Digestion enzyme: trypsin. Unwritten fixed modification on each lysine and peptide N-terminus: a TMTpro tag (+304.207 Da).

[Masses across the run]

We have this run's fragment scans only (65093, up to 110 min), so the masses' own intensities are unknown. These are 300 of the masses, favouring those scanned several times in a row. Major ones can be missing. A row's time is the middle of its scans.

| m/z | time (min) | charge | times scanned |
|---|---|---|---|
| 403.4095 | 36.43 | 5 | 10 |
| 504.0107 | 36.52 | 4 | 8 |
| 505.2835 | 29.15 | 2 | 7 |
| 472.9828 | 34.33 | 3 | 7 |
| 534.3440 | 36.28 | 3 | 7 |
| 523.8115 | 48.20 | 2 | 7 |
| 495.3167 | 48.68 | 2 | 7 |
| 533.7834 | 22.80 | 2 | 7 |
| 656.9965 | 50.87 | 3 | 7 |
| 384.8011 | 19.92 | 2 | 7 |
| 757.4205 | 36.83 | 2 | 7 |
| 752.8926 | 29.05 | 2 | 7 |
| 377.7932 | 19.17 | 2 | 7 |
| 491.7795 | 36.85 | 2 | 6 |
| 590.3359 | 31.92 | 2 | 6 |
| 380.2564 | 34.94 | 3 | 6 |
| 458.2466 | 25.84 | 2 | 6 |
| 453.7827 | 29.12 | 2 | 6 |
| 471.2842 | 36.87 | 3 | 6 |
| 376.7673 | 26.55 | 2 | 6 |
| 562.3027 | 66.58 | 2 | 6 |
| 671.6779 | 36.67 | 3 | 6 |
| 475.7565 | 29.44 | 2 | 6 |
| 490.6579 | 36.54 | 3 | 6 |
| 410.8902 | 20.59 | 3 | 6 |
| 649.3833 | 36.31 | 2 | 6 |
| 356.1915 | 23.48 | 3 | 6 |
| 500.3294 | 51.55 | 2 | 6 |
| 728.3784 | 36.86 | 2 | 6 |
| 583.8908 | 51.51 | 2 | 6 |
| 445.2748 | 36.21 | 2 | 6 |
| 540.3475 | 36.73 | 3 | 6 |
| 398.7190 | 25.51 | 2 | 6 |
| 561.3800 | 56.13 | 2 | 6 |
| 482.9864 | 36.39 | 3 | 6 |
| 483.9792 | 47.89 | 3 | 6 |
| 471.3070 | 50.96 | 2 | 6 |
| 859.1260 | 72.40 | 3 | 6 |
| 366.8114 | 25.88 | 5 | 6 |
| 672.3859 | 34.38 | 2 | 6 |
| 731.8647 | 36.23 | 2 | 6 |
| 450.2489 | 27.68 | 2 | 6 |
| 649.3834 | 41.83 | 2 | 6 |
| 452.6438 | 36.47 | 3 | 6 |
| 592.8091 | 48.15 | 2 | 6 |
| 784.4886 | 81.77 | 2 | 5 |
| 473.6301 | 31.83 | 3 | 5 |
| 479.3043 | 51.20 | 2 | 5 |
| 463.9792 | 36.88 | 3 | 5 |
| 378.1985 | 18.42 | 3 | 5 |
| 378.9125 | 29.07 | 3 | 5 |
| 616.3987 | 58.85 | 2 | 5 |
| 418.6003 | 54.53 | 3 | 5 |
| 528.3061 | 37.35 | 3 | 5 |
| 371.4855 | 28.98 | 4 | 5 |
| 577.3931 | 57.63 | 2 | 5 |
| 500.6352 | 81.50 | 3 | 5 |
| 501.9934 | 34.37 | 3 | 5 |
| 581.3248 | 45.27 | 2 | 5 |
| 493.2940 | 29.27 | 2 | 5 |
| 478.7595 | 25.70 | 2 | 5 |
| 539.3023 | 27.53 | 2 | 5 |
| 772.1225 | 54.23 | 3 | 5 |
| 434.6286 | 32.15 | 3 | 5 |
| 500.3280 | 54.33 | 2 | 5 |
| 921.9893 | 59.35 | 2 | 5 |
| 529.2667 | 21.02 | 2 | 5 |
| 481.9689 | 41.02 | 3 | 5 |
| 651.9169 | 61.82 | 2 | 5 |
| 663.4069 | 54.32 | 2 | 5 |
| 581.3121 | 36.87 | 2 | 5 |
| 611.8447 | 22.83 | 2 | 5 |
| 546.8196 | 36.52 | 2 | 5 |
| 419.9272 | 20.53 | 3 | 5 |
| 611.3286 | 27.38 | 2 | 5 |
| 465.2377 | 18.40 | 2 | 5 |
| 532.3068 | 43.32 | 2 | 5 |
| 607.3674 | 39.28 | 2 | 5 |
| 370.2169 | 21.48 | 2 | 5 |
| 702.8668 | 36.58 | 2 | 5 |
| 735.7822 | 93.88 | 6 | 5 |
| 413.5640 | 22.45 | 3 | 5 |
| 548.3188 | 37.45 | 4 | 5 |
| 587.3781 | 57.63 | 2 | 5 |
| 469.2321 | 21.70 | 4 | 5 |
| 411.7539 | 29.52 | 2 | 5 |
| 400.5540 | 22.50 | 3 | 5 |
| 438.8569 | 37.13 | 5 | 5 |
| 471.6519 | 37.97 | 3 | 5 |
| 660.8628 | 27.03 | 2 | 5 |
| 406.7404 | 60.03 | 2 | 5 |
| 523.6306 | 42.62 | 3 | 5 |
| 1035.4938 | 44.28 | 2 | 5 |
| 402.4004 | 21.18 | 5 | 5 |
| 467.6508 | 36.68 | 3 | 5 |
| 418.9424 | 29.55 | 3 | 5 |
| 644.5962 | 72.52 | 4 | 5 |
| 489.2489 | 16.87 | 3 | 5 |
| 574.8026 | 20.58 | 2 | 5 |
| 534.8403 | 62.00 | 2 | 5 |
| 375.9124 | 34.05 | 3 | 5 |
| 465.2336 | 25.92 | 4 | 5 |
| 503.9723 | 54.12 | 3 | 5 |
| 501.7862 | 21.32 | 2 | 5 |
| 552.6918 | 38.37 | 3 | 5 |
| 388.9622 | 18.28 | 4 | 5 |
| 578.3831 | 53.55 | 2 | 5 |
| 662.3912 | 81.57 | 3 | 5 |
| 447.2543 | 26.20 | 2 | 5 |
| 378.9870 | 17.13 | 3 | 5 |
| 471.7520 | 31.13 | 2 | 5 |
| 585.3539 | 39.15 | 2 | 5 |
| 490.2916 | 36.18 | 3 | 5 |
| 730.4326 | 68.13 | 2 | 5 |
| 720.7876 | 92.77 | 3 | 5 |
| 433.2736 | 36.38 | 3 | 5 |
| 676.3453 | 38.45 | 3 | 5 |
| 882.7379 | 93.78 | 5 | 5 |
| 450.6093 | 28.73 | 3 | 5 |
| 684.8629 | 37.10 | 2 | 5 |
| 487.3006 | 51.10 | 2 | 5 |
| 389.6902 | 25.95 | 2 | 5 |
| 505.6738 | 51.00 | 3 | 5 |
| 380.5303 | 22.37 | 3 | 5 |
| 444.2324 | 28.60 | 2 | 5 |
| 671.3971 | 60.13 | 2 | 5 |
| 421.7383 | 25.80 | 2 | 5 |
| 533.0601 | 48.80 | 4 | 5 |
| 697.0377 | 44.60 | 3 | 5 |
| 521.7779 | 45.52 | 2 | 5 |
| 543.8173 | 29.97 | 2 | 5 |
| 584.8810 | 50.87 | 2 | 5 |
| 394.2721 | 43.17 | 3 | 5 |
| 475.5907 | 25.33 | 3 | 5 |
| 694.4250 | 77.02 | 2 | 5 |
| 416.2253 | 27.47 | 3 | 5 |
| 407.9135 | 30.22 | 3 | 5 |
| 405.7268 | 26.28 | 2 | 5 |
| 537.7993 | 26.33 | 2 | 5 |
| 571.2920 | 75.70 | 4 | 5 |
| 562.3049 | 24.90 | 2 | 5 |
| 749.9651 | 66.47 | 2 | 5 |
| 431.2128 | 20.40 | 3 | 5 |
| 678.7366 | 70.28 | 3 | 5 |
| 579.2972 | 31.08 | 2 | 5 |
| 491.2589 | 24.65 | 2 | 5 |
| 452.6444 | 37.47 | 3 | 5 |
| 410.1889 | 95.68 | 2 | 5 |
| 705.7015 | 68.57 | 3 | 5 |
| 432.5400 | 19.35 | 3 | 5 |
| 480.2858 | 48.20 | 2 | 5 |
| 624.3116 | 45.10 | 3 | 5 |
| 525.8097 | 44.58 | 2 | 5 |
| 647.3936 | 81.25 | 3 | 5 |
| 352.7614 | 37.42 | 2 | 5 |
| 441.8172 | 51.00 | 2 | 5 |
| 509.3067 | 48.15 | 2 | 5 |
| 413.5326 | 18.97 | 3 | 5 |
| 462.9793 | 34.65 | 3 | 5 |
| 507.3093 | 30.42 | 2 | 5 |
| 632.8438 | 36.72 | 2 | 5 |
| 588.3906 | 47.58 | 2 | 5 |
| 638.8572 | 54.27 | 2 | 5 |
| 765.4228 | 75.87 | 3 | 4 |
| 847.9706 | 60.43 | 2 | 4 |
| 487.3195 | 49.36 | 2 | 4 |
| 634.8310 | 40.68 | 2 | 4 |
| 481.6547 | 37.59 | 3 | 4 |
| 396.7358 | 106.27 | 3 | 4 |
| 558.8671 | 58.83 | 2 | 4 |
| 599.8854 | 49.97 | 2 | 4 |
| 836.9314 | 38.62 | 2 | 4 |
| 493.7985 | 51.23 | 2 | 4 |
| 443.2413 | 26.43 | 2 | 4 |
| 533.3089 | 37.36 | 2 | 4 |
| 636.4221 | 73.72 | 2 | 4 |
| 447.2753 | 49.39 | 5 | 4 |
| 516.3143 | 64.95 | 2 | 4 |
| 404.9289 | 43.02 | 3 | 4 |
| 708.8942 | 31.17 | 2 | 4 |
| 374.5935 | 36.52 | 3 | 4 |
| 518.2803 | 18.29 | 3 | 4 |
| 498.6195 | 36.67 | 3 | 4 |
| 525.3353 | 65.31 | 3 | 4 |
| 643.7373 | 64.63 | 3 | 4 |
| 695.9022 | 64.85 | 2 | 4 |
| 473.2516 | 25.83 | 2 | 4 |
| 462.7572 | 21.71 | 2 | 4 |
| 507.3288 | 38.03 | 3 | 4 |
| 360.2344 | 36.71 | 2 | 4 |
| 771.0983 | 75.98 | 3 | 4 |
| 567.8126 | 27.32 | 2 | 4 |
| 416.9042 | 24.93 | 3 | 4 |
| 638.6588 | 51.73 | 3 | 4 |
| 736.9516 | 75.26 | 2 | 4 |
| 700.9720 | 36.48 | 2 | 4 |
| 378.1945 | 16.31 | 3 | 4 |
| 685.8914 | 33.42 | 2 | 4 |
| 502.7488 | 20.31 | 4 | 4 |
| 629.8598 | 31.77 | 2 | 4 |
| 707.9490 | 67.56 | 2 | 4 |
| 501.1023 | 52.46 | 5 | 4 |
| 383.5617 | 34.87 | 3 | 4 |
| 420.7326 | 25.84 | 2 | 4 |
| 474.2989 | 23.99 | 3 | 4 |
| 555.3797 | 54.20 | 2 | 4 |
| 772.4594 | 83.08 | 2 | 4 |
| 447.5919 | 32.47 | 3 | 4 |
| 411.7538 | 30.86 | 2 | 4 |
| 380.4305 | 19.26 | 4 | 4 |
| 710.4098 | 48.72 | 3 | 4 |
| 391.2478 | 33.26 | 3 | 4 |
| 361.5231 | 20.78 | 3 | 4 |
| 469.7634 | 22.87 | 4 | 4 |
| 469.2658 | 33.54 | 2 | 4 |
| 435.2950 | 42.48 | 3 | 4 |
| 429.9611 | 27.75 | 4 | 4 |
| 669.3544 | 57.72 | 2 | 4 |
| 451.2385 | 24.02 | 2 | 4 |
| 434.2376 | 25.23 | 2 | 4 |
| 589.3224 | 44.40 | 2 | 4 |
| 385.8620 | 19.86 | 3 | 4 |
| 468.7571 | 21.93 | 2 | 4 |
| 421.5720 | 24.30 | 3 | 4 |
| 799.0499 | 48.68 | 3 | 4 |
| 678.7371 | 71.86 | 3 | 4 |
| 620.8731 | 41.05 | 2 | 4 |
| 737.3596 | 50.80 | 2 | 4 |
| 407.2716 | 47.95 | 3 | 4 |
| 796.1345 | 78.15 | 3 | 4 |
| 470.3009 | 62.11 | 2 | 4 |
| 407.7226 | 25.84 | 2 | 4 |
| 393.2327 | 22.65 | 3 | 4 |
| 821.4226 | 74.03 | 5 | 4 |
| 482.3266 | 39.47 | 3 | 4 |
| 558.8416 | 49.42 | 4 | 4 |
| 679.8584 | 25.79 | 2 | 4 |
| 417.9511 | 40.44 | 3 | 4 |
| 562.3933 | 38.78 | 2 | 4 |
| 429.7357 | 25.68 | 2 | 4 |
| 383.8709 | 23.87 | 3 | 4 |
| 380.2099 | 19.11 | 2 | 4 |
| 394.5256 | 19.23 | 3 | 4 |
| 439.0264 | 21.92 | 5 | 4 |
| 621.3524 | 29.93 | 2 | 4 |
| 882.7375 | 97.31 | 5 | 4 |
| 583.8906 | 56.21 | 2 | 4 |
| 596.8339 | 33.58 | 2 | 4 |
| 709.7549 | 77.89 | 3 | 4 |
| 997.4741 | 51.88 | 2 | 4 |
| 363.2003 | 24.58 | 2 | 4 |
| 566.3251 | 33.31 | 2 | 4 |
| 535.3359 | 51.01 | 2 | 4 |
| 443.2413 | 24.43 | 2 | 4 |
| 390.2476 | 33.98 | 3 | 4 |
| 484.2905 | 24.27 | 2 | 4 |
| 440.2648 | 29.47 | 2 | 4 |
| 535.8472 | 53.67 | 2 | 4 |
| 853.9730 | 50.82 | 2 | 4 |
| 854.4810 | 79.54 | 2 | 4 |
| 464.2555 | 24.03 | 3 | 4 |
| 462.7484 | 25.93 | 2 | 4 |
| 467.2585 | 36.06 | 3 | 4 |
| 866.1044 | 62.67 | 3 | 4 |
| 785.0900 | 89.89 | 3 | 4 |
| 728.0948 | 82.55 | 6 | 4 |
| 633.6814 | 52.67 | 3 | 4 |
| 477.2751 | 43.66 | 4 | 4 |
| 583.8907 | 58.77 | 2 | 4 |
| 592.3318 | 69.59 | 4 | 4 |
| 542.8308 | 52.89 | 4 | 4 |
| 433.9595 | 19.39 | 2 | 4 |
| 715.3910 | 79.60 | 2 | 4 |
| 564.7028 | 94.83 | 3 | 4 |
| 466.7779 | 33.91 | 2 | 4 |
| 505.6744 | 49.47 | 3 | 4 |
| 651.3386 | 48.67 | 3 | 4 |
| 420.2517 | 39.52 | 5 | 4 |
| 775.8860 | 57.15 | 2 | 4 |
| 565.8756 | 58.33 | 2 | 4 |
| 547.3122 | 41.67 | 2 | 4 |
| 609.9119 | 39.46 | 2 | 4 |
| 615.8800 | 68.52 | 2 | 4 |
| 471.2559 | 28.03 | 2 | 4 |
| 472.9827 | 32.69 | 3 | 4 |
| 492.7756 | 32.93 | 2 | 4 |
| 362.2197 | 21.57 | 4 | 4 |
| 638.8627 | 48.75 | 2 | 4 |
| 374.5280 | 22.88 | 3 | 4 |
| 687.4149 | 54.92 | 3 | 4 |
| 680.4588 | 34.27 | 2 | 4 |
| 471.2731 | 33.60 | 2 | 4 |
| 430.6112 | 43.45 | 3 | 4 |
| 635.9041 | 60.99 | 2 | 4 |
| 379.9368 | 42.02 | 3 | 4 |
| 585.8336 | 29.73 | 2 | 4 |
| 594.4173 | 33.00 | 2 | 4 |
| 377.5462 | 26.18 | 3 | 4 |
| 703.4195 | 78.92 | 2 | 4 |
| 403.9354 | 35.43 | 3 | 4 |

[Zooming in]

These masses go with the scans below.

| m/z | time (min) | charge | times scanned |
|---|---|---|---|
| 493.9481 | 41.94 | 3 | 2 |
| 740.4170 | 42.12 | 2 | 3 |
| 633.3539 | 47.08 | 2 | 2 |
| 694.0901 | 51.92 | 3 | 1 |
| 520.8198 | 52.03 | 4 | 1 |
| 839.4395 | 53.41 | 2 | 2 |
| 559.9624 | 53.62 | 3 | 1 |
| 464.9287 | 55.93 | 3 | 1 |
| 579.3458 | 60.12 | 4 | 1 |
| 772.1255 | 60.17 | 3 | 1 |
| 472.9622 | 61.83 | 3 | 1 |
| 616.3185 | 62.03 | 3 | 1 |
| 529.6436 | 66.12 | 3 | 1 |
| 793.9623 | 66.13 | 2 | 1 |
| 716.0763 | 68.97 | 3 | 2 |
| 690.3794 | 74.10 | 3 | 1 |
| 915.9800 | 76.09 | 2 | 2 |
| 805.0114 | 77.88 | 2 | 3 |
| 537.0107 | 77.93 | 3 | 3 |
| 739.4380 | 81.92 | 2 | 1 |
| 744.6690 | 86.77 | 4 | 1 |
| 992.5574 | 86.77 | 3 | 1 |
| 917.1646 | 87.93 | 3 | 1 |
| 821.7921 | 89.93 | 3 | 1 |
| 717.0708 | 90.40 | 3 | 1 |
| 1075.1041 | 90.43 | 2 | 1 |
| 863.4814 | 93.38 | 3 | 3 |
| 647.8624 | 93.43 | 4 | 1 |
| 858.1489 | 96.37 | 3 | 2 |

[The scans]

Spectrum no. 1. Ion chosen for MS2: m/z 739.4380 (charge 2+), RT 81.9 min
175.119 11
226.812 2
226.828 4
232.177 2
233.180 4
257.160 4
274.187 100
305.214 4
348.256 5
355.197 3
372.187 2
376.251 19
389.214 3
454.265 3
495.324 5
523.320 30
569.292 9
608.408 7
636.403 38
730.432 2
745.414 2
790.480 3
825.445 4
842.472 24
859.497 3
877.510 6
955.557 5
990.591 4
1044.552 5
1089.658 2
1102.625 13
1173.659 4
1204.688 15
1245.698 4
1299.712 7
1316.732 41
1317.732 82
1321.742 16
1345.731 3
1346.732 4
Annotated peaks: {"y1 +R": 175.119, "y2 +V": 274.187, "y3 +D": 389.214, "y7": 745.414, "y8 +P": 842.472, "y9 +L": 955.557, "y10 +F": 1102.625, "b1 +A": 376.251, "b2 +F": 523.320, "b3 +L": 636.403, "b5 +PG": 790.480, "b6 +S": 877.510, "b7 +L": 990.591, "b8 +V": 1089.658, "b9 +D": 1204.688, "y2-NH3": 257.160, "y3-NH3": 372.187, "y8-NH3": 825.445, "b6-H2O": 859.497, "a1": 348.256, "a2": 495.324, "a3": 608.408, "precursor-H2O^2": 730.432, "int(LPGS)": 355.197, "int(PGSLV)": 454.265, "int(PGSLVD)": 569.292, "cleaved tag": 305.214}
Proposed sequence: AFLPGSLVDVR, 99%

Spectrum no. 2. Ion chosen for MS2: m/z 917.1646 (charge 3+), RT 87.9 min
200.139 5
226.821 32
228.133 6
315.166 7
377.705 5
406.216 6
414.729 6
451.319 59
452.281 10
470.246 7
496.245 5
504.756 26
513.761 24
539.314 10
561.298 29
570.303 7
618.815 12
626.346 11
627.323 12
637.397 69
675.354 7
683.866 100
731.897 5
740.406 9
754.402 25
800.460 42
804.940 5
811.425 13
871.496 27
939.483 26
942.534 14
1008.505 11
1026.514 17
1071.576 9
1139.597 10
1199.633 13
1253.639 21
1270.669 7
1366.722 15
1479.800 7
Annotated peaks: {"y1 +K": 451.319, "y2 +W": 637.397, "y3 +Y": 800.460, "y4 +A": 871.496, "y5 +A": 942.534, "y6 +E": 1071.576, "y8 +GA": 1199.633, "y9 +A": 1270.669, "b1 +F": 452.281, "b2 +S": 539.314, "b3 +S": 626.346, "b4 +Q": 754.402, "b5 +G": 811.425, "b6 +Q": 939.483, "b7 +S": 1026.514, "b8 +L": 1139.597, "b9 +N": 1253.639, "b10 +I": 1366.722, "b11 +L": 1479.800, "y9-NH3^2": 627.323, "y10-NH3^2": 683.866, "y11-NH3^2": 740.406, "b7-H2O": 1008.505, "int(LN-CO)": 200.139, "int(LN)": 228.133, "int(SLN)": 315.166}
Proposed sequence: FSSQGQSLNILAGAEAAYWK, 99%

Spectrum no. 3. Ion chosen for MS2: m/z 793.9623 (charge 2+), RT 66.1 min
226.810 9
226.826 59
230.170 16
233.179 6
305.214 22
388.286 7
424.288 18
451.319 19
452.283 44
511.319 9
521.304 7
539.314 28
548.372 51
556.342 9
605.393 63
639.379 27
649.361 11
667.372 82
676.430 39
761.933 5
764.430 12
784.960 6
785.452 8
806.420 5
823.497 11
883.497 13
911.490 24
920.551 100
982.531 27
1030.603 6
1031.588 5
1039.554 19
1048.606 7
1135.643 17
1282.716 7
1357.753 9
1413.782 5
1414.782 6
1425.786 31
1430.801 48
Annotated peaks: {"y1 +K": 451.319, "y2 +P": 548.372, "y3 +G": 605.393, "y4 +A": 676.430, "y5 +F": 823.497, "y6 +P": 920.551, "y7 +Q": 1048.606, "y8 +S": 1135.643, "b1 +F": 452.283, "b2 +S": 539.314, "b3 +Q": 667.372, "b4 +P": 764.430, "b5 +F": 911.490, "b6 +A": 982.531, "b7 +G": 1039.554, "y7-NH3": 1031.588, "b2-H2O": 521.304, "b3-H2O": 649.361, "a1": 424.288, "a2": 511.319, "a3": 639.379, "a5": 883.497, "precursor-H2O^2": 784.960, "precursor-NH3^2": 785.452, "cleaved tag": 305.214}
Proposed sequence: FSQPFAGPK, 99%

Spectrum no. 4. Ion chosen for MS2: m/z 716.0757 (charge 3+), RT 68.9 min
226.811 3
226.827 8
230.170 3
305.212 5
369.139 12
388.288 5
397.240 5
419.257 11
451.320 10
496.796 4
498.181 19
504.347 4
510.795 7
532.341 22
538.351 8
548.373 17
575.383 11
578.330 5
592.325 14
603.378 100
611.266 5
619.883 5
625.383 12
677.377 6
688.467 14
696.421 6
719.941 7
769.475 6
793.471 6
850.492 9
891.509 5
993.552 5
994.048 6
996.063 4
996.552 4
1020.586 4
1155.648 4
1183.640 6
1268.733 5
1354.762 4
Annotated peaks: {"y1 +K": 451.320, "y2 +S": 538.351, "y3 +S": 625.383, "y4 +A": 696.421, "y5 +P": 793.471, "y5^2": 397.240, "y6 +G": 850.492, "b6": 1020.586, "b6^2": 510.795, "b7 +Y": 1183.640, "b7^2": 592.325, "b9^2 +IG": 677.377, "a7": 1155.648, "cleaved tag": 305.212}
Proposed sequence: MRDVTLYIGPASSK, 99%

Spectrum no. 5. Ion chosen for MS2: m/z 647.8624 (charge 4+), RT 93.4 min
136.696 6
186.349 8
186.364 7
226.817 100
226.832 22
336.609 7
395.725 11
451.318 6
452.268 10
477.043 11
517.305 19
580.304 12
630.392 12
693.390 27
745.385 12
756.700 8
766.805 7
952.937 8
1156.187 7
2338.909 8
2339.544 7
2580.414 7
Annotated peaks: {"y5": 517.305, "y6 +I": 630.392, "b3 +AM(+15.99)G": 580.304, "b4 +L": 693.390}
Proposed sequence: AM(+15.99)GLPLLAVSGVEADDVIGTLAR, 60%; or anything else, 40%

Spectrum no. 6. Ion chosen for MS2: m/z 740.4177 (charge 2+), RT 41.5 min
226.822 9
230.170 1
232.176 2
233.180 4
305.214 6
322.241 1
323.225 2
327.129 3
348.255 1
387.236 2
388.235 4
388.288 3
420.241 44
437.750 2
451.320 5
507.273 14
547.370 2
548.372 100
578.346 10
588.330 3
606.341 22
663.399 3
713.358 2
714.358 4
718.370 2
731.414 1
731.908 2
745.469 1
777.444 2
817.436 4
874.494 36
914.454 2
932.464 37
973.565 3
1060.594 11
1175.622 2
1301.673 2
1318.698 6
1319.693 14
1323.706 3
Annotated peaks: {"y1 +K": 451.320, "y2 +P": 548.372, "y3 +D": 663.399, "y4 +N": 777.444, "y5 +P": 874.494, "y5^2": 437.750, "y6 +V": 973.565, "y7 +S": 1060.594, "b1 +N(+0.98)": 420.241, "b2 +S": 507.273, "b3 +V": 606.341, "b5 +PN": 817.436, "b6 +D": 932.464, "b3-H2O": 588.330, "b6-H2O": 914.454, "a3": 578.346, "precursor-H2O^2": 731.414, "precursor-NH3^2": 731.908, "int(PND)": 327.129, "cleaved tag": 305.214}
Proposed sequence: N(+0.98)SVPNDPK, 99%

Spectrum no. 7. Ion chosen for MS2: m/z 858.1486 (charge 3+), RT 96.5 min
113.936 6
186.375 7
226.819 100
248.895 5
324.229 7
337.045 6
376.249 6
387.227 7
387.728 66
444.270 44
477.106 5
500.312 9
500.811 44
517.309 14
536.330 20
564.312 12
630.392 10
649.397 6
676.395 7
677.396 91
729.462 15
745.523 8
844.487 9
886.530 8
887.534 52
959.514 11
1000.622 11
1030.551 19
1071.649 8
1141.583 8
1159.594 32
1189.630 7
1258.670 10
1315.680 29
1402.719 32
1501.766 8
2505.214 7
Annotated peaks: {"y5": 517.309, "y6 +I": 630.392, "y7 +V": 729.462, "y8 +D": 844.487, "y9 +D": 959.514, "y10 +A": 1030.551, "y11 +E": 1159.594, "y12 +V": 1258.670, "y13 +G": 1315.680, "y14 +S": 1402.719, "b1 +A": 376.249, "b3 +MG": 564.312, "b4 +L": 677.396, "b6 +PL": 887.534, "b7 +L": 1000.622, "b8 +A": 1071.649, "y11-H2O": 1141.583, "a4": 649.397, "int(LPL)": 324.229}
Proposed sequence: AMGLPLLAVSGVEADDVIGTLAR, 99%

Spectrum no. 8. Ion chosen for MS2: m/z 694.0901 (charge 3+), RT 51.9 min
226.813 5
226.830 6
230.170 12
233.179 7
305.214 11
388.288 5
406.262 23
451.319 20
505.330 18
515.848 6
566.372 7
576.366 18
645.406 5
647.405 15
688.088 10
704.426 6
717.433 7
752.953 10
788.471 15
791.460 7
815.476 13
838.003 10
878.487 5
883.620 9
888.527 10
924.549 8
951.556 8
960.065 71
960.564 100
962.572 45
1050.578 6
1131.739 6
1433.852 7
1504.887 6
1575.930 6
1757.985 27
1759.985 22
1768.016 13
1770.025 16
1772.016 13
Annotated peaks: {"y1 +K": 451.319, "y2 +K": 883.620, "y3^2 +F": 515.848, "y4 +T": 1131.739, "y4^2": 566.372, "y6^2 +SA": 645.406, "y8 +GS": 1433.852, "y8^2": 717.433, "y9 +A": 1504.887, "y9^2": 752.953, "y10 +A": 1575.930, "y10^2": 788.471, "y11^2 +V": 838.003, "b1 +T": 406.262, "b2 +V": 505.330, "b3 +A": 576.366, "b4 +A": 647.405, "b5 +G": 704.426, "b6 +S": 791.460, "b7 +S": 878.487, "b9 +AT": 1050.578, "b11^2 +FK": 815.476, "precursor-H2O^3": 688.088, "cleaved tag": 305.214}
Proposed sequence: TVAAGSSATFKK, 99%

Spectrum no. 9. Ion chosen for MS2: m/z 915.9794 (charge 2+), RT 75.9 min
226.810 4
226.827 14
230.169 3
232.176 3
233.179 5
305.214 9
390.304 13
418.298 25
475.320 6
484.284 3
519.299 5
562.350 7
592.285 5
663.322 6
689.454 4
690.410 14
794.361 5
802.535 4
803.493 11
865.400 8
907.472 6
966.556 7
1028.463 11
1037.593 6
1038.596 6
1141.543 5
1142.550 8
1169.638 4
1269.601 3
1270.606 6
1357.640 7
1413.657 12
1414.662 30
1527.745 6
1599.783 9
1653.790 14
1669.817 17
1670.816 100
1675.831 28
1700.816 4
Annotated peaks: {"y5": 592.285, "y6 +A": 663.322, "y7 +M": 794.361, "y8 +A": 865.400, "y9 +Y": 1028.463, "y10 +I": 1141.543, "y11 +Q": 1269.601, "y13 +GS": 1413.657, "b1 +L": 418.298, "b2 +G": 475.320, "b3 +S": 562.350, "b4 +Q": 690.410, "b5 +I": 803.493, "b6 +Y": 966.556, "b7 +A": 1037.593, "a1": 390.304, "precursor-NH3^2": 907.472, "cleaved tag": 305.214, "b7+i": 1038.596}
Proposed sequence: LGSQIYAMAGMQTR, 99%

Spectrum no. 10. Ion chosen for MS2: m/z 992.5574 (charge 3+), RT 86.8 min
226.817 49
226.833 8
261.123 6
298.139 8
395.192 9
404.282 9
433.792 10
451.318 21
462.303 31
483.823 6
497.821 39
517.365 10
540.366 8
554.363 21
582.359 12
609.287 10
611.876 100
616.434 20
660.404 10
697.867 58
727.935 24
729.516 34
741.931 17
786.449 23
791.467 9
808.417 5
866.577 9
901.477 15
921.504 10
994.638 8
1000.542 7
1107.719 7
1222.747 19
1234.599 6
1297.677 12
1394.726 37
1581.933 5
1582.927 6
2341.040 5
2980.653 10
Annotated peaks: {"y1 +K": 451.318, "y2 +M": 582.359, "y4 +GF": 786.449, "y5 +D": 901.477, "y6 +V": 1000.542, "y9 +PAE": 1297.677, "y10 +P": 1394.726, "y10^2": 697.867, "b1 +V": 404.282, "b2 +L": 517.365, "b3 +V": 616.434, "b4 +L": 729.516, "b5 +H": 866.577, "b5^2": 433.792, "b6^2 +G": 462.303, "b7 +A": 994.638, "b7^2": 497.821, "b8 +I": 1107.719, "b8^2": 554.363, "b9 +D": 1222.747, "b9^2": 611.876, "b10^2 +P": 660.404, "b11^2 +Y": 741.931, "b12 +V": 1581.933, "b12^2": 791.467, "int(PY)": 261.123, "int(PAE)": 298.139, "int(PPAE)": 395.192, "int(PPAEVD)": 609.287, "b12+i": 1582.927}
Proposed sequence: VLVLHGAIDPYVPPAEVDGFMK, 99%

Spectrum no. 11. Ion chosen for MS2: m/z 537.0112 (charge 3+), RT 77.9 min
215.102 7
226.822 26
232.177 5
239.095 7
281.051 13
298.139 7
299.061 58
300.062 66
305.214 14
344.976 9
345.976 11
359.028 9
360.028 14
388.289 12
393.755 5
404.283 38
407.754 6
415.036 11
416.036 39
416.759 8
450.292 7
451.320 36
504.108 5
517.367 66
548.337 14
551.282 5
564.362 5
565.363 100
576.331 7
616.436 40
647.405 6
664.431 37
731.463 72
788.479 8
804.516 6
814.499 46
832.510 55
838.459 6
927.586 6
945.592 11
Annotated peaks: {"y1 +K": 451.320, "y2 +N": 565.363, "y3 +V": 664.431, "b1 +V": 404.283, "b2 +I": 517.367, "b3 +V": 616.436, "b4 +D": 731.463, "b5 +T": 832.510, "b6 +L": 945.592, "y2-NH3": 548.337, "y3-NH3": 647.405, "b5-H2O": 814.499, "b6-H2O": 927.586, "a5": 804.516, "int(VD)": 215.102, "cleaved tag": 305.214}
Proposed sequence: VIVDTLVNK, 99%

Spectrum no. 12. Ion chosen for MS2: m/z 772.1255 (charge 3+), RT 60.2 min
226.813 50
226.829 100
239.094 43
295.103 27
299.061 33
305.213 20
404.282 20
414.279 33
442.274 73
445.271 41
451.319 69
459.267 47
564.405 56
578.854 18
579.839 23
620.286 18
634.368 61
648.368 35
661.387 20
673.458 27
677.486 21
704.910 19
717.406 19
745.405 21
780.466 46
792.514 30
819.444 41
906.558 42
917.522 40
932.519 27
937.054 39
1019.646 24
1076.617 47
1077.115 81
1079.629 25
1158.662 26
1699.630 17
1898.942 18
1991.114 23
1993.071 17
Annotated peaks: {"y1 +K": 451.319, "y2 +L": 564.405, "y3 +I": 677.486, "y4 +D": 792.514, "y5 +N": 906.558, "y6 +L": 1019.646, "y7^2 +H": 578.854, "y13^2": 937.054, "b1 +H": 442.274, "b4 +PLQ": 780.466, "b5 +H": 917.522, "b5^2": 459.267, "b7 +IQ": 1158.662, "b7^2": 579.839, "b8^2 +H": 648.368, "b9^2 +L": 704.910, "b11^2 +ND": 819.444, "b13^2 +IL": 932.519, "y5-NH3^2": 445.271, "y8-NH3^2": 634.368, "a1": 414.279, "int(PLQHIQ)": 717.406, "cleaved tag": 305.213}
Proposed sequence: HPLQHIQHLNDILK, 99%

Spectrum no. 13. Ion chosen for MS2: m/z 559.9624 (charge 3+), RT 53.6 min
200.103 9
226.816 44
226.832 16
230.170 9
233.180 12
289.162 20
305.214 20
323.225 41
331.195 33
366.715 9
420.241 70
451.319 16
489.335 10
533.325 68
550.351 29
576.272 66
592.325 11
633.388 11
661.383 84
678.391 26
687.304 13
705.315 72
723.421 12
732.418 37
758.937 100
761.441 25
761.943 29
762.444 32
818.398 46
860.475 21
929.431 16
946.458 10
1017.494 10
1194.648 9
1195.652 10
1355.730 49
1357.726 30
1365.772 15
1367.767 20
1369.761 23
Annotated peaks: {"y2 +NR": 289.162, "y5 +GTE": 576.272, "y6 +E": 705.315, "y7 +L": 818.398, "y8 +Q": 946.458, "y9 +A": 1017.494, "b1 +D": 420.241, "b2 +L": 533.325, "b3 +Q": 661.383, "b4 +A": 732.418, "b5 +Q": 860.475, "y6-H2O": 687.304, "y8-NH3": 929.431, "a3": 633.388, "int(QA)": 200.103, "cleaved tag": 305.214}
Proposed sequence: DLQAQLEGTENR, 99%

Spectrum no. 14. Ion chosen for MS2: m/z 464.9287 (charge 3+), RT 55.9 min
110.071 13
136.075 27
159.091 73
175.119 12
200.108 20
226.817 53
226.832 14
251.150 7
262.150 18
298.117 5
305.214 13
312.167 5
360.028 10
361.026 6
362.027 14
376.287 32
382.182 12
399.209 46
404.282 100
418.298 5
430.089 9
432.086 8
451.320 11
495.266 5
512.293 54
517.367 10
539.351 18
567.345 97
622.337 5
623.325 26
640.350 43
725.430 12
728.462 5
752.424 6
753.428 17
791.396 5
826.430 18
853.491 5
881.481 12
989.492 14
Annotated peaks: {"y1 +R": 175.119, "y2 +S": 262.150, "y3 +H": 399.209, "y3^2": 200.108, "y4 +L": 512.293, "y5 +Q": 640.350, "y6 +W": 826.430, "y7 +Y": 989.492, "b1 +V": 404.282, "b2 +Y": 567.345, "b3 +W": 753.428, "b4 +Q": 881.481, "y3-NH3": 382.182, "y4-NH3": 495.266, "y5-H2O": 622.337, "y5-NH3": 623.325, "y5-NH3^2": 312.167, "a1": 376.287, "a2": 539.351, "a3": 725.430, "a4": 853.491, "int(LH)": 251.150, "imm(H)": 110.071, "imm(Y)": 136.075, "imm(W)": 159.091, "cleaved tag": 305.214}
Proposed sequence: VYWQLHSR, 99%

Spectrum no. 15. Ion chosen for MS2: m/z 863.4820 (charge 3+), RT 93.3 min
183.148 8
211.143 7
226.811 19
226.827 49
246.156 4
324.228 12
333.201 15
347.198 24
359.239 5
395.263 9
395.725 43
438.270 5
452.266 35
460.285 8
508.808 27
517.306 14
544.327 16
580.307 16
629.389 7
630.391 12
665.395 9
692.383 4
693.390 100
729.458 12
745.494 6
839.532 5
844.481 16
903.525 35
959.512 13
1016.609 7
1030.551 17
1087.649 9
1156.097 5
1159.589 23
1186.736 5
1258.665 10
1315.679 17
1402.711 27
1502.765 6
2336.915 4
Relative to scan 7, this peptide measures about 16.00 Da heavier. Shared peaks include that scan's y7, y8, y9, y10, y11, y12, y13 and y14. Shifted by that mass: that scan's b3 to 580.307, b4 to 693.390, b6 to 903.525, b7 to 1016.609, b8 to 1087.649.
Annotated peaks: {"y2 +AR": 246.156, "y3 +L": 359.239, "y4 +T": 460.285, "y5 +G": 517.306, "y6 +I": 630.391, "y7 +V": 729.458, "y8 +D": 844.481, "y9 +D": 959.512, "y10 +A": 1030.551, "y11 +E": 1159.589, "y12 +V": 1258.665, "y13 +G": 1315.679, "y14 +S": 1402.711, "b3 +AM(+15.99)G": 580.307, "b4 +L": 693.390, "b6 +PL": 903.525, "b7 +L": 1016.609, "b8 +A": 1087.649, "b4-CH4SO": 629.389, "b6-CH4SO": 839.532, "a4": 665.395, "int(LP-CO)": 183.148, "int(LP)": 211.143, "int(LPL)": 324.228, "int(PLLA)": 395.263}
Proposed sequence: AM(+15.99)GLPLLAVSGVEADDVIGTLAR, 99%

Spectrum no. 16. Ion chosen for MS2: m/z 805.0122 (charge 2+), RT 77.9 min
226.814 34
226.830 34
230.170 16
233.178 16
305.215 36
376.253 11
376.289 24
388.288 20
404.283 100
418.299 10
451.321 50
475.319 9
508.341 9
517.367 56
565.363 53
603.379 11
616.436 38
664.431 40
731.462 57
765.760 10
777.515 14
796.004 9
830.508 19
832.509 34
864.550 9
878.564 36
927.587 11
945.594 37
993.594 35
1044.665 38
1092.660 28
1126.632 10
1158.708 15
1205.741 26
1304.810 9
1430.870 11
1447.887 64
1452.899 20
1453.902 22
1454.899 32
The same neutral mass as scan 11, in a different charge state and at about the same time. The peaks in common include scan 11's b2, b3, b4, b5, b6, y1, y2 and y3.
Annotated peaks: {"y1 +K": 451.321, "y2 +N": 565.363, "y3 +V": 664.431, "y4 +L": 777.515, "y5 +T": 878.564, "y6 +D": 993.594, "y7 +V": 1092.660, "y8 +I": 1205.741, "y8^2": 603.379, "b1 +V": 404.283, "b2 +I": 517.367, "b3 +V": 616.436, "b4 +D": 731.462, "b5 +T": 832.509, "b6 +L": 945.594, "b7 +V": 1044.665, "b8 +N": 1158.708, "b6-H2O": 927.587, "a1": 376.289, "precursor-H2O^2": 796.004, "cleaved tag": 305.215}
Proposed sequence: VIVDTLVNK, 99%

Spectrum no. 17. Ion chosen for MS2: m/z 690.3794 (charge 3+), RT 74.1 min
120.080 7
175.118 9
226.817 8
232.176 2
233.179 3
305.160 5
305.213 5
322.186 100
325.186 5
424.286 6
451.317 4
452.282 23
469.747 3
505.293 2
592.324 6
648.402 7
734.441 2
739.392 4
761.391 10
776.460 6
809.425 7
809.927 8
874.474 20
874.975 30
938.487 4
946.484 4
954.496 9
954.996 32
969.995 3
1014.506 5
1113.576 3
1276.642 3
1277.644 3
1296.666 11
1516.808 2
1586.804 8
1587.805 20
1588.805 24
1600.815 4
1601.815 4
Annotated peaks: {"y1 +R": 175.118, "y2 +F": 322.186, "y6": 761.391, "y13^2": 809.425, "b1 +F": 452.282, "b3 +PV": 648.402, "b4 +Q": 776.460, "b12^2": 874.474, "y2-NH3": 305.160, "y8-NH3": 1014.506, "y9-NH3": 1113.576, "y10-NH3": 1276.642, "y13-NH3": 1600.815, "a1": 424.286, "int(PVQ)": 325.186, "imm(F)": 120.080, "cleaved tag": 305.213, "y13^2+i": 809.927, "b12^2+i": 874.975, "y10-NH3+i": 1277.644, "y13-NH3+i": 1601.815}
Proposed sequence: FPVQYVNRPNLDFR, 90%

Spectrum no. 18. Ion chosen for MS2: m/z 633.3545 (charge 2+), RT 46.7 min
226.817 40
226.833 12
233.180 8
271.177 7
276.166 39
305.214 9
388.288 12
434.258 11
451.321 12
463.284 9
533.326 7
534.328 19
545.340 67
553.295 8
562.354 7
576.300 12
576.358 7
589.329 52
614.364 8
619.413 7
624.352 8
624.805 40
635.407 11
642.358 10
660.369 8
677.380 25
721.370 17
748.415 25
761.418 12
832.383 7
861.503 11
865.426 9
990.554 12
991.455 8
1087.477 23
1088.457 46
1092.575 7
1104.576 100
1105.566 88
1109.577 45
Annotated peaks: {"y5": 545.340, "y6 +D": 660.369, "y7 +T": 761.418, "b4": 721.370, "b6 +GS": 865.426, "y2-NH3": 271.177, "y6-H2O": 642.358, "precursor-H2O^2": 624.352, "cleaved tag": 305.214}
Proposed sequence: AETDGSILR, 99%

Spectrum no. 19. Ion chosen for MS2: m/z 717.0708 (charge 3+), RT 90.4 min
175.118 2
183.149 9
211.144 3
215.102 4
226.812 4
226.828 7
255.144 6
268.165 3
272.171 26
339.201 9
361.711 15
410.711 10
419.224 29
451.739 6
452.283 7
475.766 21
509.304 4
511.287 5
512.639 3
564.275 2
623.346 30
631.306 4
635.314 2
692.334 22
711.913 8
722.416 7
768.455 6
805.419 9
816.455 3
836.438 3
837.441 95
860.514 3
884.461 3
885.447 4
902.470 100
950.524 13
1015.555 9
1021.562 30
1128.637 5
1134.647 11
Annotated peaks: {"y1 +R": 175.118, "y2 +P": 272.171, "y4 +YE": 564.275, "y5 +A": 635.314, "y6 +G": 692.334, "y7 +I": 805.419, "y8 +P": 902.470, "y8^2": 451.739, "y9 +I": 1015.555, "y10 +L": 1128.637, "b1 +F": 452.283, "b2 +G": 509.304, "b3 +N": 623.346, "b4 +V": 722.416, "b5 +D": 837.441, "b6 +L": 950.524, "b7 +A": 1021.562, "b8 +L": 1134.647, "y2-NH3": 255.144, "y8-H2O": 884.461, "y8-NH3": 885.447, "int(IP-CO)": 183.149, "int(IP)": 211.144, "int(VD)": 215.102, "int(PIG)": 268.165, "int(PIGA)": 339.201, "int(PIGAYE)": 631.306}
Proposed sequence: FGNVDLALIPIGAYEPR, 99%

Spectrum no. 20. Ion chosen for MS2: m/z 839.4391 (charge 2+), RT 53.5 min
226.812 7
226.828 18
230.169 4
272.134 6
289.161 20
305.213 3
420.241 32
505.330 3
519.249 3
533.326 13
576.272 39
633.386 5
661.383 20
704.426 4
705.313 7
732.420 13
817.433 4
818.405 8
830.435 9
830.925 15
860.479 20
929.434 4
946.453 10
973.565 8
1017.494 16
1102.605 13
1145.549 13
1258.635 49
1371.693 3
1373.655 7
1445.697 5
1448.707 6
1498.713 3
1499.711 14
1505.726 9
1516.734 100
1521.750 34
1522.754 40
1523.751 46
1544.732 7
Same neutral mass as scan 13, in a different charge state and at about the same time. Recurring here: that scan's b4, b5, y2, y5, y6, y7, y8 and y9.
Annotated peaks: {"y2 +NR": 289.161, "y4 +TE": 519.249, "y5 +G": 576.272, "y6 +E": 705.313, "y7 +L": 818.405, "y8 +Q": 946.453, "y9 +A": 1017.494, "y10 +Q": 1145.549, "y11 +L": 1258.635, "b1 +D": 420.241, "b2 +L": 533.326, "b3 +Q": 661.383, "b4 +A": 732.420, "b5 +Q": 860.479, "b6 +L": 973.565, "b7 +E": 1102.605, "y2-NH3": 272.134, "y8-NH3": 929.434, "b10-H2O": 1371.693, "a2": 505.330, "a3": 633.386, "a4": 704.426, "precursor-H2O^2": 830.435, "precursor-NH3^2": 830.925, "cleaved tag": 305.213}
Proposed sequence: DLQAQLEGTENR, 99%

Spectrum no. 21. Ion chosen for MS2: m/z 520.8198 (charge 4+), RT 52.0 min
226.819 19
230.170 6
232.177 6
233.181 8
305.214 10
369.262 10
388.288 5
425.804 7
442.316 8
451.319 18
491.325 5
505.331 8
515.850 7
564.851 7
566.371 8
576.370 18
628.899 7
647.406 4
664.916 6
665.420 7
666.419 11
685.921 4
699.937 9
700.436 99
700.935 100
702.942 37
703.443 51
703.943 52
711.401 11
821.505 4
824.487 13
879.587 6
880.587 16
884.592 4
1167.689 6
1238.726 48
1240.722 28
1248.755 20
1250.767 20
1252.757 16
Same neutral mass as scan 8, at another charge and at about the same time. The peaks in common include scan 8's b2, b3, b4, y1, y3^2 and y4^2.
Annotated peaks: {"y1 +K": 451.319, "y2^2 +K": 442.316, "y3^2 +F": 515.850, "y4^2 +T": 566.371, "b2 +TV": 505.331, "b3 +A": 576.370, "b4 +A": 647.406, "cleaved tag": 305.214}
Proposed sequence: TVAAGSSATFKK, 90%

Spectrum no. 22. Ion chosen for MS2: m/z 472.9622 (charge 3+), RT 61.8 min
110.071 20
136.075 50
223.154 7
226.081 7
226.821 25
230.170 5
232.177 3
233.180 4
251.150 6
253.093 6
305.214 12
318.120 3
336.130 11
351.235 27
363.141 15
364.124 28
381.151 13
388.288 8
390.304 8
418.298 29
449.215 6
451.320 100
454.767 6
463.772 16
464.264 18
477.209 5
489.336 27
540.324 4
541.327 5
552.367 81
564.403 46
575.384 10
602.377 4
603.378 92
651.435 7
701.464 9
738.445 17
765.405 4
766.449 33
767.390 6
Annotated peaks: {"y1 +K": 451.320, "y2 +T": 552.367, "y3 +V": 651.435, "b1 +I": 418.298, "b2 +A": 489.336, "b3 +N": 603.378, "a1": 390.304, "a3": 575.384, "imm(Y)": 136.075, "cleaved tag": 305.214}
Proposed sequence: IANYVTK, 99%

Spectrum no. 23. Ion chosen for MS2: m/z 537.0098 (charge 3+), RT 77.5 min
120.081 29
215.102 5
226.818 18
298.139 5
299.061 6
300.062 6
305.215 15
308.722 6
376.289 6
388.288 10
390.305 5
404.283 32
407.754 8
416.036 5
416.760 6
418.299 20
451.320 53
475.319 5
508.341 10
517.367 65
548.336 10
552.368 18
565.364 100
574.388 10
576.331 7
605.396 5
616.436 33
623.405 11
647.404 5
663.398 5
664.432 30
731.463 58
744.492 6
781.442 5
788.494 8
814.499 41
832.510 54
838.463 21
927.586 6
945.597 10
Same neutral mass as scan 16, in a different charge state and at about the same time. Recurring here: scan 16's b2, b3, b4, b5, b6, y1, y2 and y3.
Annotated peaks: {"y1 +K": 451.320, "y2 +N": 565.364, "y3 +V": 664.432, "b1 +V": 404.283, "b2 +I": 517.367, "b3 +V": 616.436, "b4 +D": 731.463, "b5 +T": 832.510, "b6 +L": 945.597, "y2-NH3": 548.336, "y3-NH3": 647.404, "b5-H2O": 814.499, "b6-H2O": 927.586, "a1": 376.289, "int(VD)": 215.102, "cleaved tag": 305.215}
Proposed sequence: VIVDTLVNK, 99%

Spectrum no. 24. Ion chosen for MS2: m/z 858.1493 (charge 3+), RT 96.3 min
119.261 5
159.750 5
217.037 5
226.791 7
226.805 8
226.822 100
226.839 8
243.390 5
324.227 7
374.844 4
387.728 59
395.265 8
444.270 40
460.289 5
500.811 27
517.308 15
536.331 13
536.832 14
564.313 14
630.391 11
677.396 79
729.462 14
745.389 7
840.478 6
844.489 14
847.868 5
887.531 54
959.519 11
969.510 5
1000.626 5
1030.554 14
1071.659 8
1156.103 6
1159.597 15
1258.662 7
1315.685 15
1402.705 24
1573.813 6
Same precursor as scan 7 and at about the same time. The peaks in common include that scan's y7, y8, y9, y10, y11, y12, y13 and y14.
Annotated peaks: {"y4": 460.289, "y5 +G": 517.308, "y6 +I": 630.391, "y7 +V": 729.462, "y8 +D": 844.489, "y9 +D": 959.519, "y10 +A": 1030.554, "y11 +E": 1159.597, "y12 +V": 1258.662, "y13 +G": 1315.685, "y14 +S": 1402.705, "b3 +AMG": 564.313, "b4 +L": 677.396, "b6 +PL": 887.531, "b7 +L": 1000.626, "b8 +A": 1071.659, "int(LPL)": 324.227, "int(PLLA)": 395.265}
Proposed sequence: AMGLPLLAVSGVEADDVIGTLAR, 99%

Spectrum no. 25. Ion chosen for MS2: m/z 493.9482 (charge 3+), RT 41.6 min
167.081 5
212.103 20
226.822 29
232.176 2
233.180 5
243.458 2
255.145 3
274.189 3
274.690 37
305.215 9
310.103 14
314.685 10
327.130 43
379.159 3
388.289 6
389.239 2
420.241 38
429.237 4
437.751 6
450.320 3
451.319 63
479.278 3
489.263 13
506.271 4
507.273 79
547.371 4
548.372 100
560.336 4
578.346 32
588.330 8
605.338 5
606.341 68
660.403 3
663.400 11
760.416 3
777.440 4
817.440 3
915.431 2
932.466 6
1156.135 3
Same neutral mass as scan 6, at another charge and at about the same time. Shared peaks include scan 6's b3, b5, b6, y1, y2, y3, y4 and y5^2.
Annotated peaks: {"y1 +K": 451.319, "y2 +P": 548.372, "y2^2": 274.690, "y3 +D": 663.400, "y4 +N": 777.440, "y5^2 +P": 437.751, "b1 +N(+0.98)": 420.241, "b2 +S": 507.273, "b3 +V": 606.341, "b5 +PN": 817.440, "b6 +D": 932.466, "y4-NH3": 760.416, "y5-NH3^2": 429.237, "b2-H2O": 489.263, "b3-H2O": 588.330, "b6-NH3": 915.431, "a2": 479.278, "a3": 578.346, "int(PN)": 212.103, "int(PND)": 327.130, "cleaved tag": 305.215}
Proposed sequence: N(+0.98)SVPNDPK, 99%

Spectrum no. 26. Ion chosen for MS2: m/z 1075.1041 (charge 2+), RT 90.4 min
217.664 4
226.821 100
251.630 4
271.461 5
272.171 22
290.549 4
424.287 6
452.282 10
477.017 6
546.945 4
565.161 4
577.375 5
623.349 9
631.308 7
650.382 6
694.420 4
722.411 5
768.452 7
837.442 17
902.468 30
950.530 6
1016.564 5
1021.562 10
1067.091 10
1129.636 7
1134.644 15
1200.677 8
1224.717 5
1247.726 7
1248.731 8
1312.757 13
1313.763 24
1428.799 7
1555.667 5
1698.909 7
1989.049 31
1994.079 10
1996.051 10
Same neutral mass as scan 19, at another charge and at about the same time. Recurring here: that scan's b3, b4, b5, b6, b7, b8, y2 and y8.
Annotated peaks: {"y2 +PR": 272.171, "y8": 902.468, "y12": 1312.757, "b1 +F": 452.282, "b3 +GN": 623.349, "b4 +V": 722.411, "b5 +D": 837.442, "b6 +L": 950.530, "b7 +A": 1021.562, "b8 +L": 1134.644, "b9 +I": 1247.726, "a1": 424.287, "a4": 694.420, "int(PIGAYE)": 631.308, "b9+i": 1248.731}
Proposed sequence: FGNVDLALIPIGAYEPR, 99%

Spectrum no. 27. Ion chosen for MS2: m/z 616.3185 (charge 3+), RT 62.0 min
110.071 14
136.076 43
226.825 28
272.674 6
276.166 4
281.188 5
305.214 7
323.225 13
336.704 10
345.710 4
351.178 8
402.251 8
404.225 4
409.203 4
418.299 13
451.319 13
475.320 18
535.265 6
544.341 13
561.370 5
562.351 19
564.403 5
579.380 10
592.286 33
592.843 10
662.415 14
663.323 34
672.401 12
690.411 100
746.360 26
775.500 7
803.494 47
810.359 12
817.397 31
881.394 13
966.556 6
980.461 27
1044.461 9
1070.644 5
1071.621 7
Compared with scan 9, this peptide measures about 15.99 Da heavier. The peaks in common include scan 9's b1, b2, b3, b4, b5, b6, y5 and y6. Shifted by that mass: scan 9's y7 to 810.359, y8 to 881.394, y9 to 1044.461.
Annotated peaks: {"y2 +TR": 276.166, "y3 +Q": 404.225, "y4 +M": 535.265, "y5 +G": 592.286, "y6 +A": 663.323, "y7 +M(+15.99)": 810.359, "y8 +A": 881.394, "y9 +Y": 1044.461, "b1 +L": 418.299, "b2 +G": 475.320, "b3 +S": 562.351, "b4 +Q": 690.411, "b5 +I": 803.494, "b6 +Y": 966.556, "y7-CH4SO": 746.360, "y8-CH4SO": 817.397, "y9-CH4SO": 980.461, "b3-H2O": 544.341, "b4-H2O": 672.401, "a4": 662.415, "a5": 775.500, "imm(Y)": 136.076, "cleaved tag": 305.214}
Proposed sequence: LGSQIYAM(+15.99)AGMQTR, 99%

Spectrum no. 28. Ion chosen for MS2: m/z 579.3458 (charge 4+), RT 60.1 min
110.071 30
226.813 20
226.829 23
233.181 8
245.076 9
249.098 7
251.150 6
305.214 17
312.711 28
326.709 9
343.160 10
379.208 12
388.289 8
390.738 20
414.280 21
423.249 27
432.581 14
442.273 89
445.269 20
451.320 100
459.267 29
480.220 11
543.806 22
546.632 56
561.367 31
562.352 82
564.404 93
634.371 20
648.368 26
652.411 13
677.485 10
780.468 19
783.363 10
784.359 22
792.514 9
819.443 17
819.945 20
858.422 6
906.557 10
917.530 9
Same neutral mass as scan 12, at another charge and at about the same time. Shared peaks include that scan's b5^2, b8^2, b11^2, y1, y2, y3, y4 and y5.
Annotated peaks: {"y1 +K": 451.320, "y2 +L": 564.404, "y3 +I": 677.485, "y4 +D": 792.514, "y5 +N": 906.557, "b1 +H": 442.273, "b3 +PL": 652.411, "b3^2": 326.709, "b4 +Q": 780.468, "b4^2": 390.738, "b5 +H": 917.530, "b5^2": 459.267, "b8^2 +IQH": 648.368, "b8^3": 432.581, "b11^2 +LND": 819.443, "b11^3": 546.632, "y5-NH3^2": 445.269, "y8-NH3^2": 634.371, "a1": 414.280, "int(HI)": 251.150, "int(LND)": 343.160, "int(LQH)": 379.208, "int(HLND)": 480.220, "imm(H)": 110.071, "cleaved tag": 305.214, "b11^2+i": 819.945}
Proposed sequence: HPLQHIQHLNDILK, 99%

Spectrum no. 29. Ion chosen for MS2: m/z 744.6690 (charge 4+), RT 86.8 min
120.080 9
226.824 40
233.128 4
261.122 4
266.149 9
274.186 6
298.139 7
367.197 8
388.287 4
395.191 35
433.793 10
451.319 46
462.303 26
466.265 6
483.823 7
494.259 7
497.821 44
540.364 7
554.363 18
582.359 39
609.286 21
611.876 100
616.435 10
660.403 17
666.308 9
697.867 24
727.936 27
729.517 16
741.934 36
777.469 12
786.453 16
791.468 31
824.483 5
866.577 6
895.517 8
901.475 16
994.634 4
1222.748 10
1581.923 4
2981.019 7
Same neutral mass as scan 10, at another charge and at about the same time. The peaks in common include that scan's b11^2, b12, b12^2, y1, y2, y4, y5 and y10^2.
Annotated peaks: {"y1 +K": 451.319, "y2 +M": 582.359, "y4 +GF": 786.453, "y5 +D": 901.475, "y10^2": 697.867, "b3 +VLV": 616.435, "b4 +L": 729.517, "b5 +H": 866.577, "b5^2": 433.793, "b6^2 +G": 462.303, "b7 +A": 994.634, "b7^2": 497.821, "b8^2 +I": 554.363, "b9 +D": 1222.748, "b9^2": 611.876, "b10^2 +P": 660.403, "b11^2 +Y": 741.934, "b12 +V": 1581.923, "b12^2": 791.468, "int(PY-CO)": 233.128, "int(PY)": 261.122, "int(PPA)": 266.149, "int(PAE)": 298.139, "int(PPAE)": 395.191, "int(PPAEV)": 494.259, "int(PPAEVD)": 609.286, "imm(F)": 120.080}
Proposed sequence: VLVLHGAIDPYVPPAEVDGFMK, 99%

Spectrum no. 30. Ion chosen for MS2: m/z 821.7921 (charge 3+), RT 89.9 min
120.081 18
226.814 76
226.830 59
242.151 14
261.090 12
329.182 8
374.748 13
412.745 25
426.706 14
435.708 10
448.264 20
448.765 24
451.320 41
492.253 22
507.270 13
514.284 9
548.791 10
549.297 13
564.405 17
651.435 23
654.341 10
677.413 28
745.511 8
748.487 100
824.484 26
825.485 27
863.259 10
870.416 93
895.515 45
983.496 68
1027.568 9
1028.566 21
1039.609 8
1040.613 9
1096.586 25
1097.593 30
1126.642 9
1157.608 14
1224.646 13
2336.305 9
Annotated peaks: {"y1 +K": 451.320, "y2 +I": 564.405, "y3 +S": 651.435, "y4 +P": 748.487, "y4^2": 374.748, "y7 +GSF": 1039.609, "y8 +S": 1126.642, "b2 +SD": 507.270, "b3 +F": 654.341, "b5 +TD": 870.416, "b6 +L": 983.496, "b7 +I": 1096.586, "b8 +Q": 1224.646, "y16-H2O^2": 1027.568, "int(IQ)": 242.151, "int(QIS)": 329.182, "imm(F)": 120.081, "y7+i": 1040.613, "b7+i": 1097.593}
Proposed sequence: SDFTDLIQISGSFPSIK, 99%

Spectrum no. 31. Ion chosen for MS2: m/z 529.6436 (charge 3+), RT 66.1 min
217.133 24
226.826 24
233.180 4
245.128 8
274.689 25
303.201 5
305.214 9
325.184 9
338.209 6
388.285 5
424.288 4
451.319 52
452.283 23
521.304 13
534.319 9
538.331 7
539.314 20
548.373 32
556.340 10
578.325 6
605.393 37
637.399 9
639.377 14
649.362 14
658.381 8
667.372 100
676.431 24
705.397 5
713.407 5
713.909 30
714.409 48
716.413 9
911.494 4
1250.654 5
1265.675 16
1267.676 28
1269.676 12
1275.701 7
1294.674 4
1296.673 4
Same neutral mass as scan 3, in a different charge state and at about the same time. The peaks in common include scan 3's b1, b2, b3, b5, y1, y2, y3 and y4.
Annotated peaks: {"y1 +K": 451.319, "y2 +P": 548.373, "y2^2": 274.689, "y3 +G": 605.393, "y3^2": 303.201, "y4 +A": 676.431, "b1 +F": 452.283, "b2 +S": 539.314, "b3 +Q": 667.372, "b5 +PF": 911.494, "b2-H2O": 521.304, "b3-H2O": 649.362, "a1": 424.288, "a3": 639.377, "int(PF-CO)": 217.133, "int(PF)": 245.128, "cleaved tag": 305.214}
Proposed sequence: FSQPFAGPK, 99%

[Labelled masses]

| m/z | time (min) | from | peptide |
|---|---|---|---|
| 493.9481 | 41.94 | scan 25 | N(+0.98)SVPNDPK |
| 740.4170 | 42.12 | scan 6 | N(+0.98)SVPNDPK |
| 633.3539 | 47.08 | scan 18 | AETDGSILR |
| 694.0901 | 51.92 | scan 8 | TVAAGSSATFKK |
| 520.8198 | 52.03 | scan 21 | TVAAGSSATFKK |
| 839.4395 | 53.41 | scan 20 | DLQAQLEGTENR |
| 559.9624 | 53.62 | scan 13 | DLQAQLEGTENR |
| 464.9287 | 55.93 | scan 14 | VYWQLHSR |
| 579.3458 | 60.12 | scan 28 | HPLQHIQHLNDILK |
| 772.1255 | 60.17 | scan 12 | HPLQHIQHLNDILK |
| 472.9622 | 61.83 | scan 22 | IANYVTK |
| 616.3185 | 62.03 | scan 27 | LGSQIYAM(+15.99)AGMQTR |
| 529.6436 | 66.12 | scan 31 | FSQPFAGPK |
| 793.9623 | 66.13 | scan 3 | FSQPFAGPK |
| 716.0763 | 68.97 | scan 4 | MRDVTLYIGPASSK |
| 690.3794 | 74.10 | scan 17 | FPVQYVNRPNLDFR |
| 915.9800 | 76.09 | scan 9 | LGSQIYAMAGMQTR |
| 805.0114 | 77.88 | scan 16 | VIVDTLVNK |
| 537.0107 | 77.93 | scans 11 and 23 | VIVDTLVNK |
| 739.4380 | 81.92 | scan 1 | AFLPGSLVDVR |
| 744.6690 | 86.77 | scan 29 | VLVLHGAIDPYVPPAEVDGFMK |
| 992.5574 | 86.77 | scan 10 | VLVLHGAIDPYVPPAEVDGFMK |
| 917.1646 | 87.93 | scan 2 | FSSQGQSLNILAGAEAAYWK |
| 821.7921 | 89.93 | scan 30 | SDFTDLIQISGSFPSIK |
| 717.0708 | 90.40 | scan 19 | FGNVDLALIPIGAYEPR |
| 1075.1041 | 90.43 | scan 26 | FGNVDLALIPIGAYEPR |
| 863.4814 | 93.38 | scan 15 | AM(+15.99)GLPLLAVSGVEADDVIGTLAR |
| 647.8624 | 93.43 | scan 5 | AM(+15.99)GLPLLAVSGVEADDVIGTLAR (uncertain) |
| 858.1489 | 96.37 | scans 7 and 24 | AMGLPLLAVSGVEADDVIGTLAR |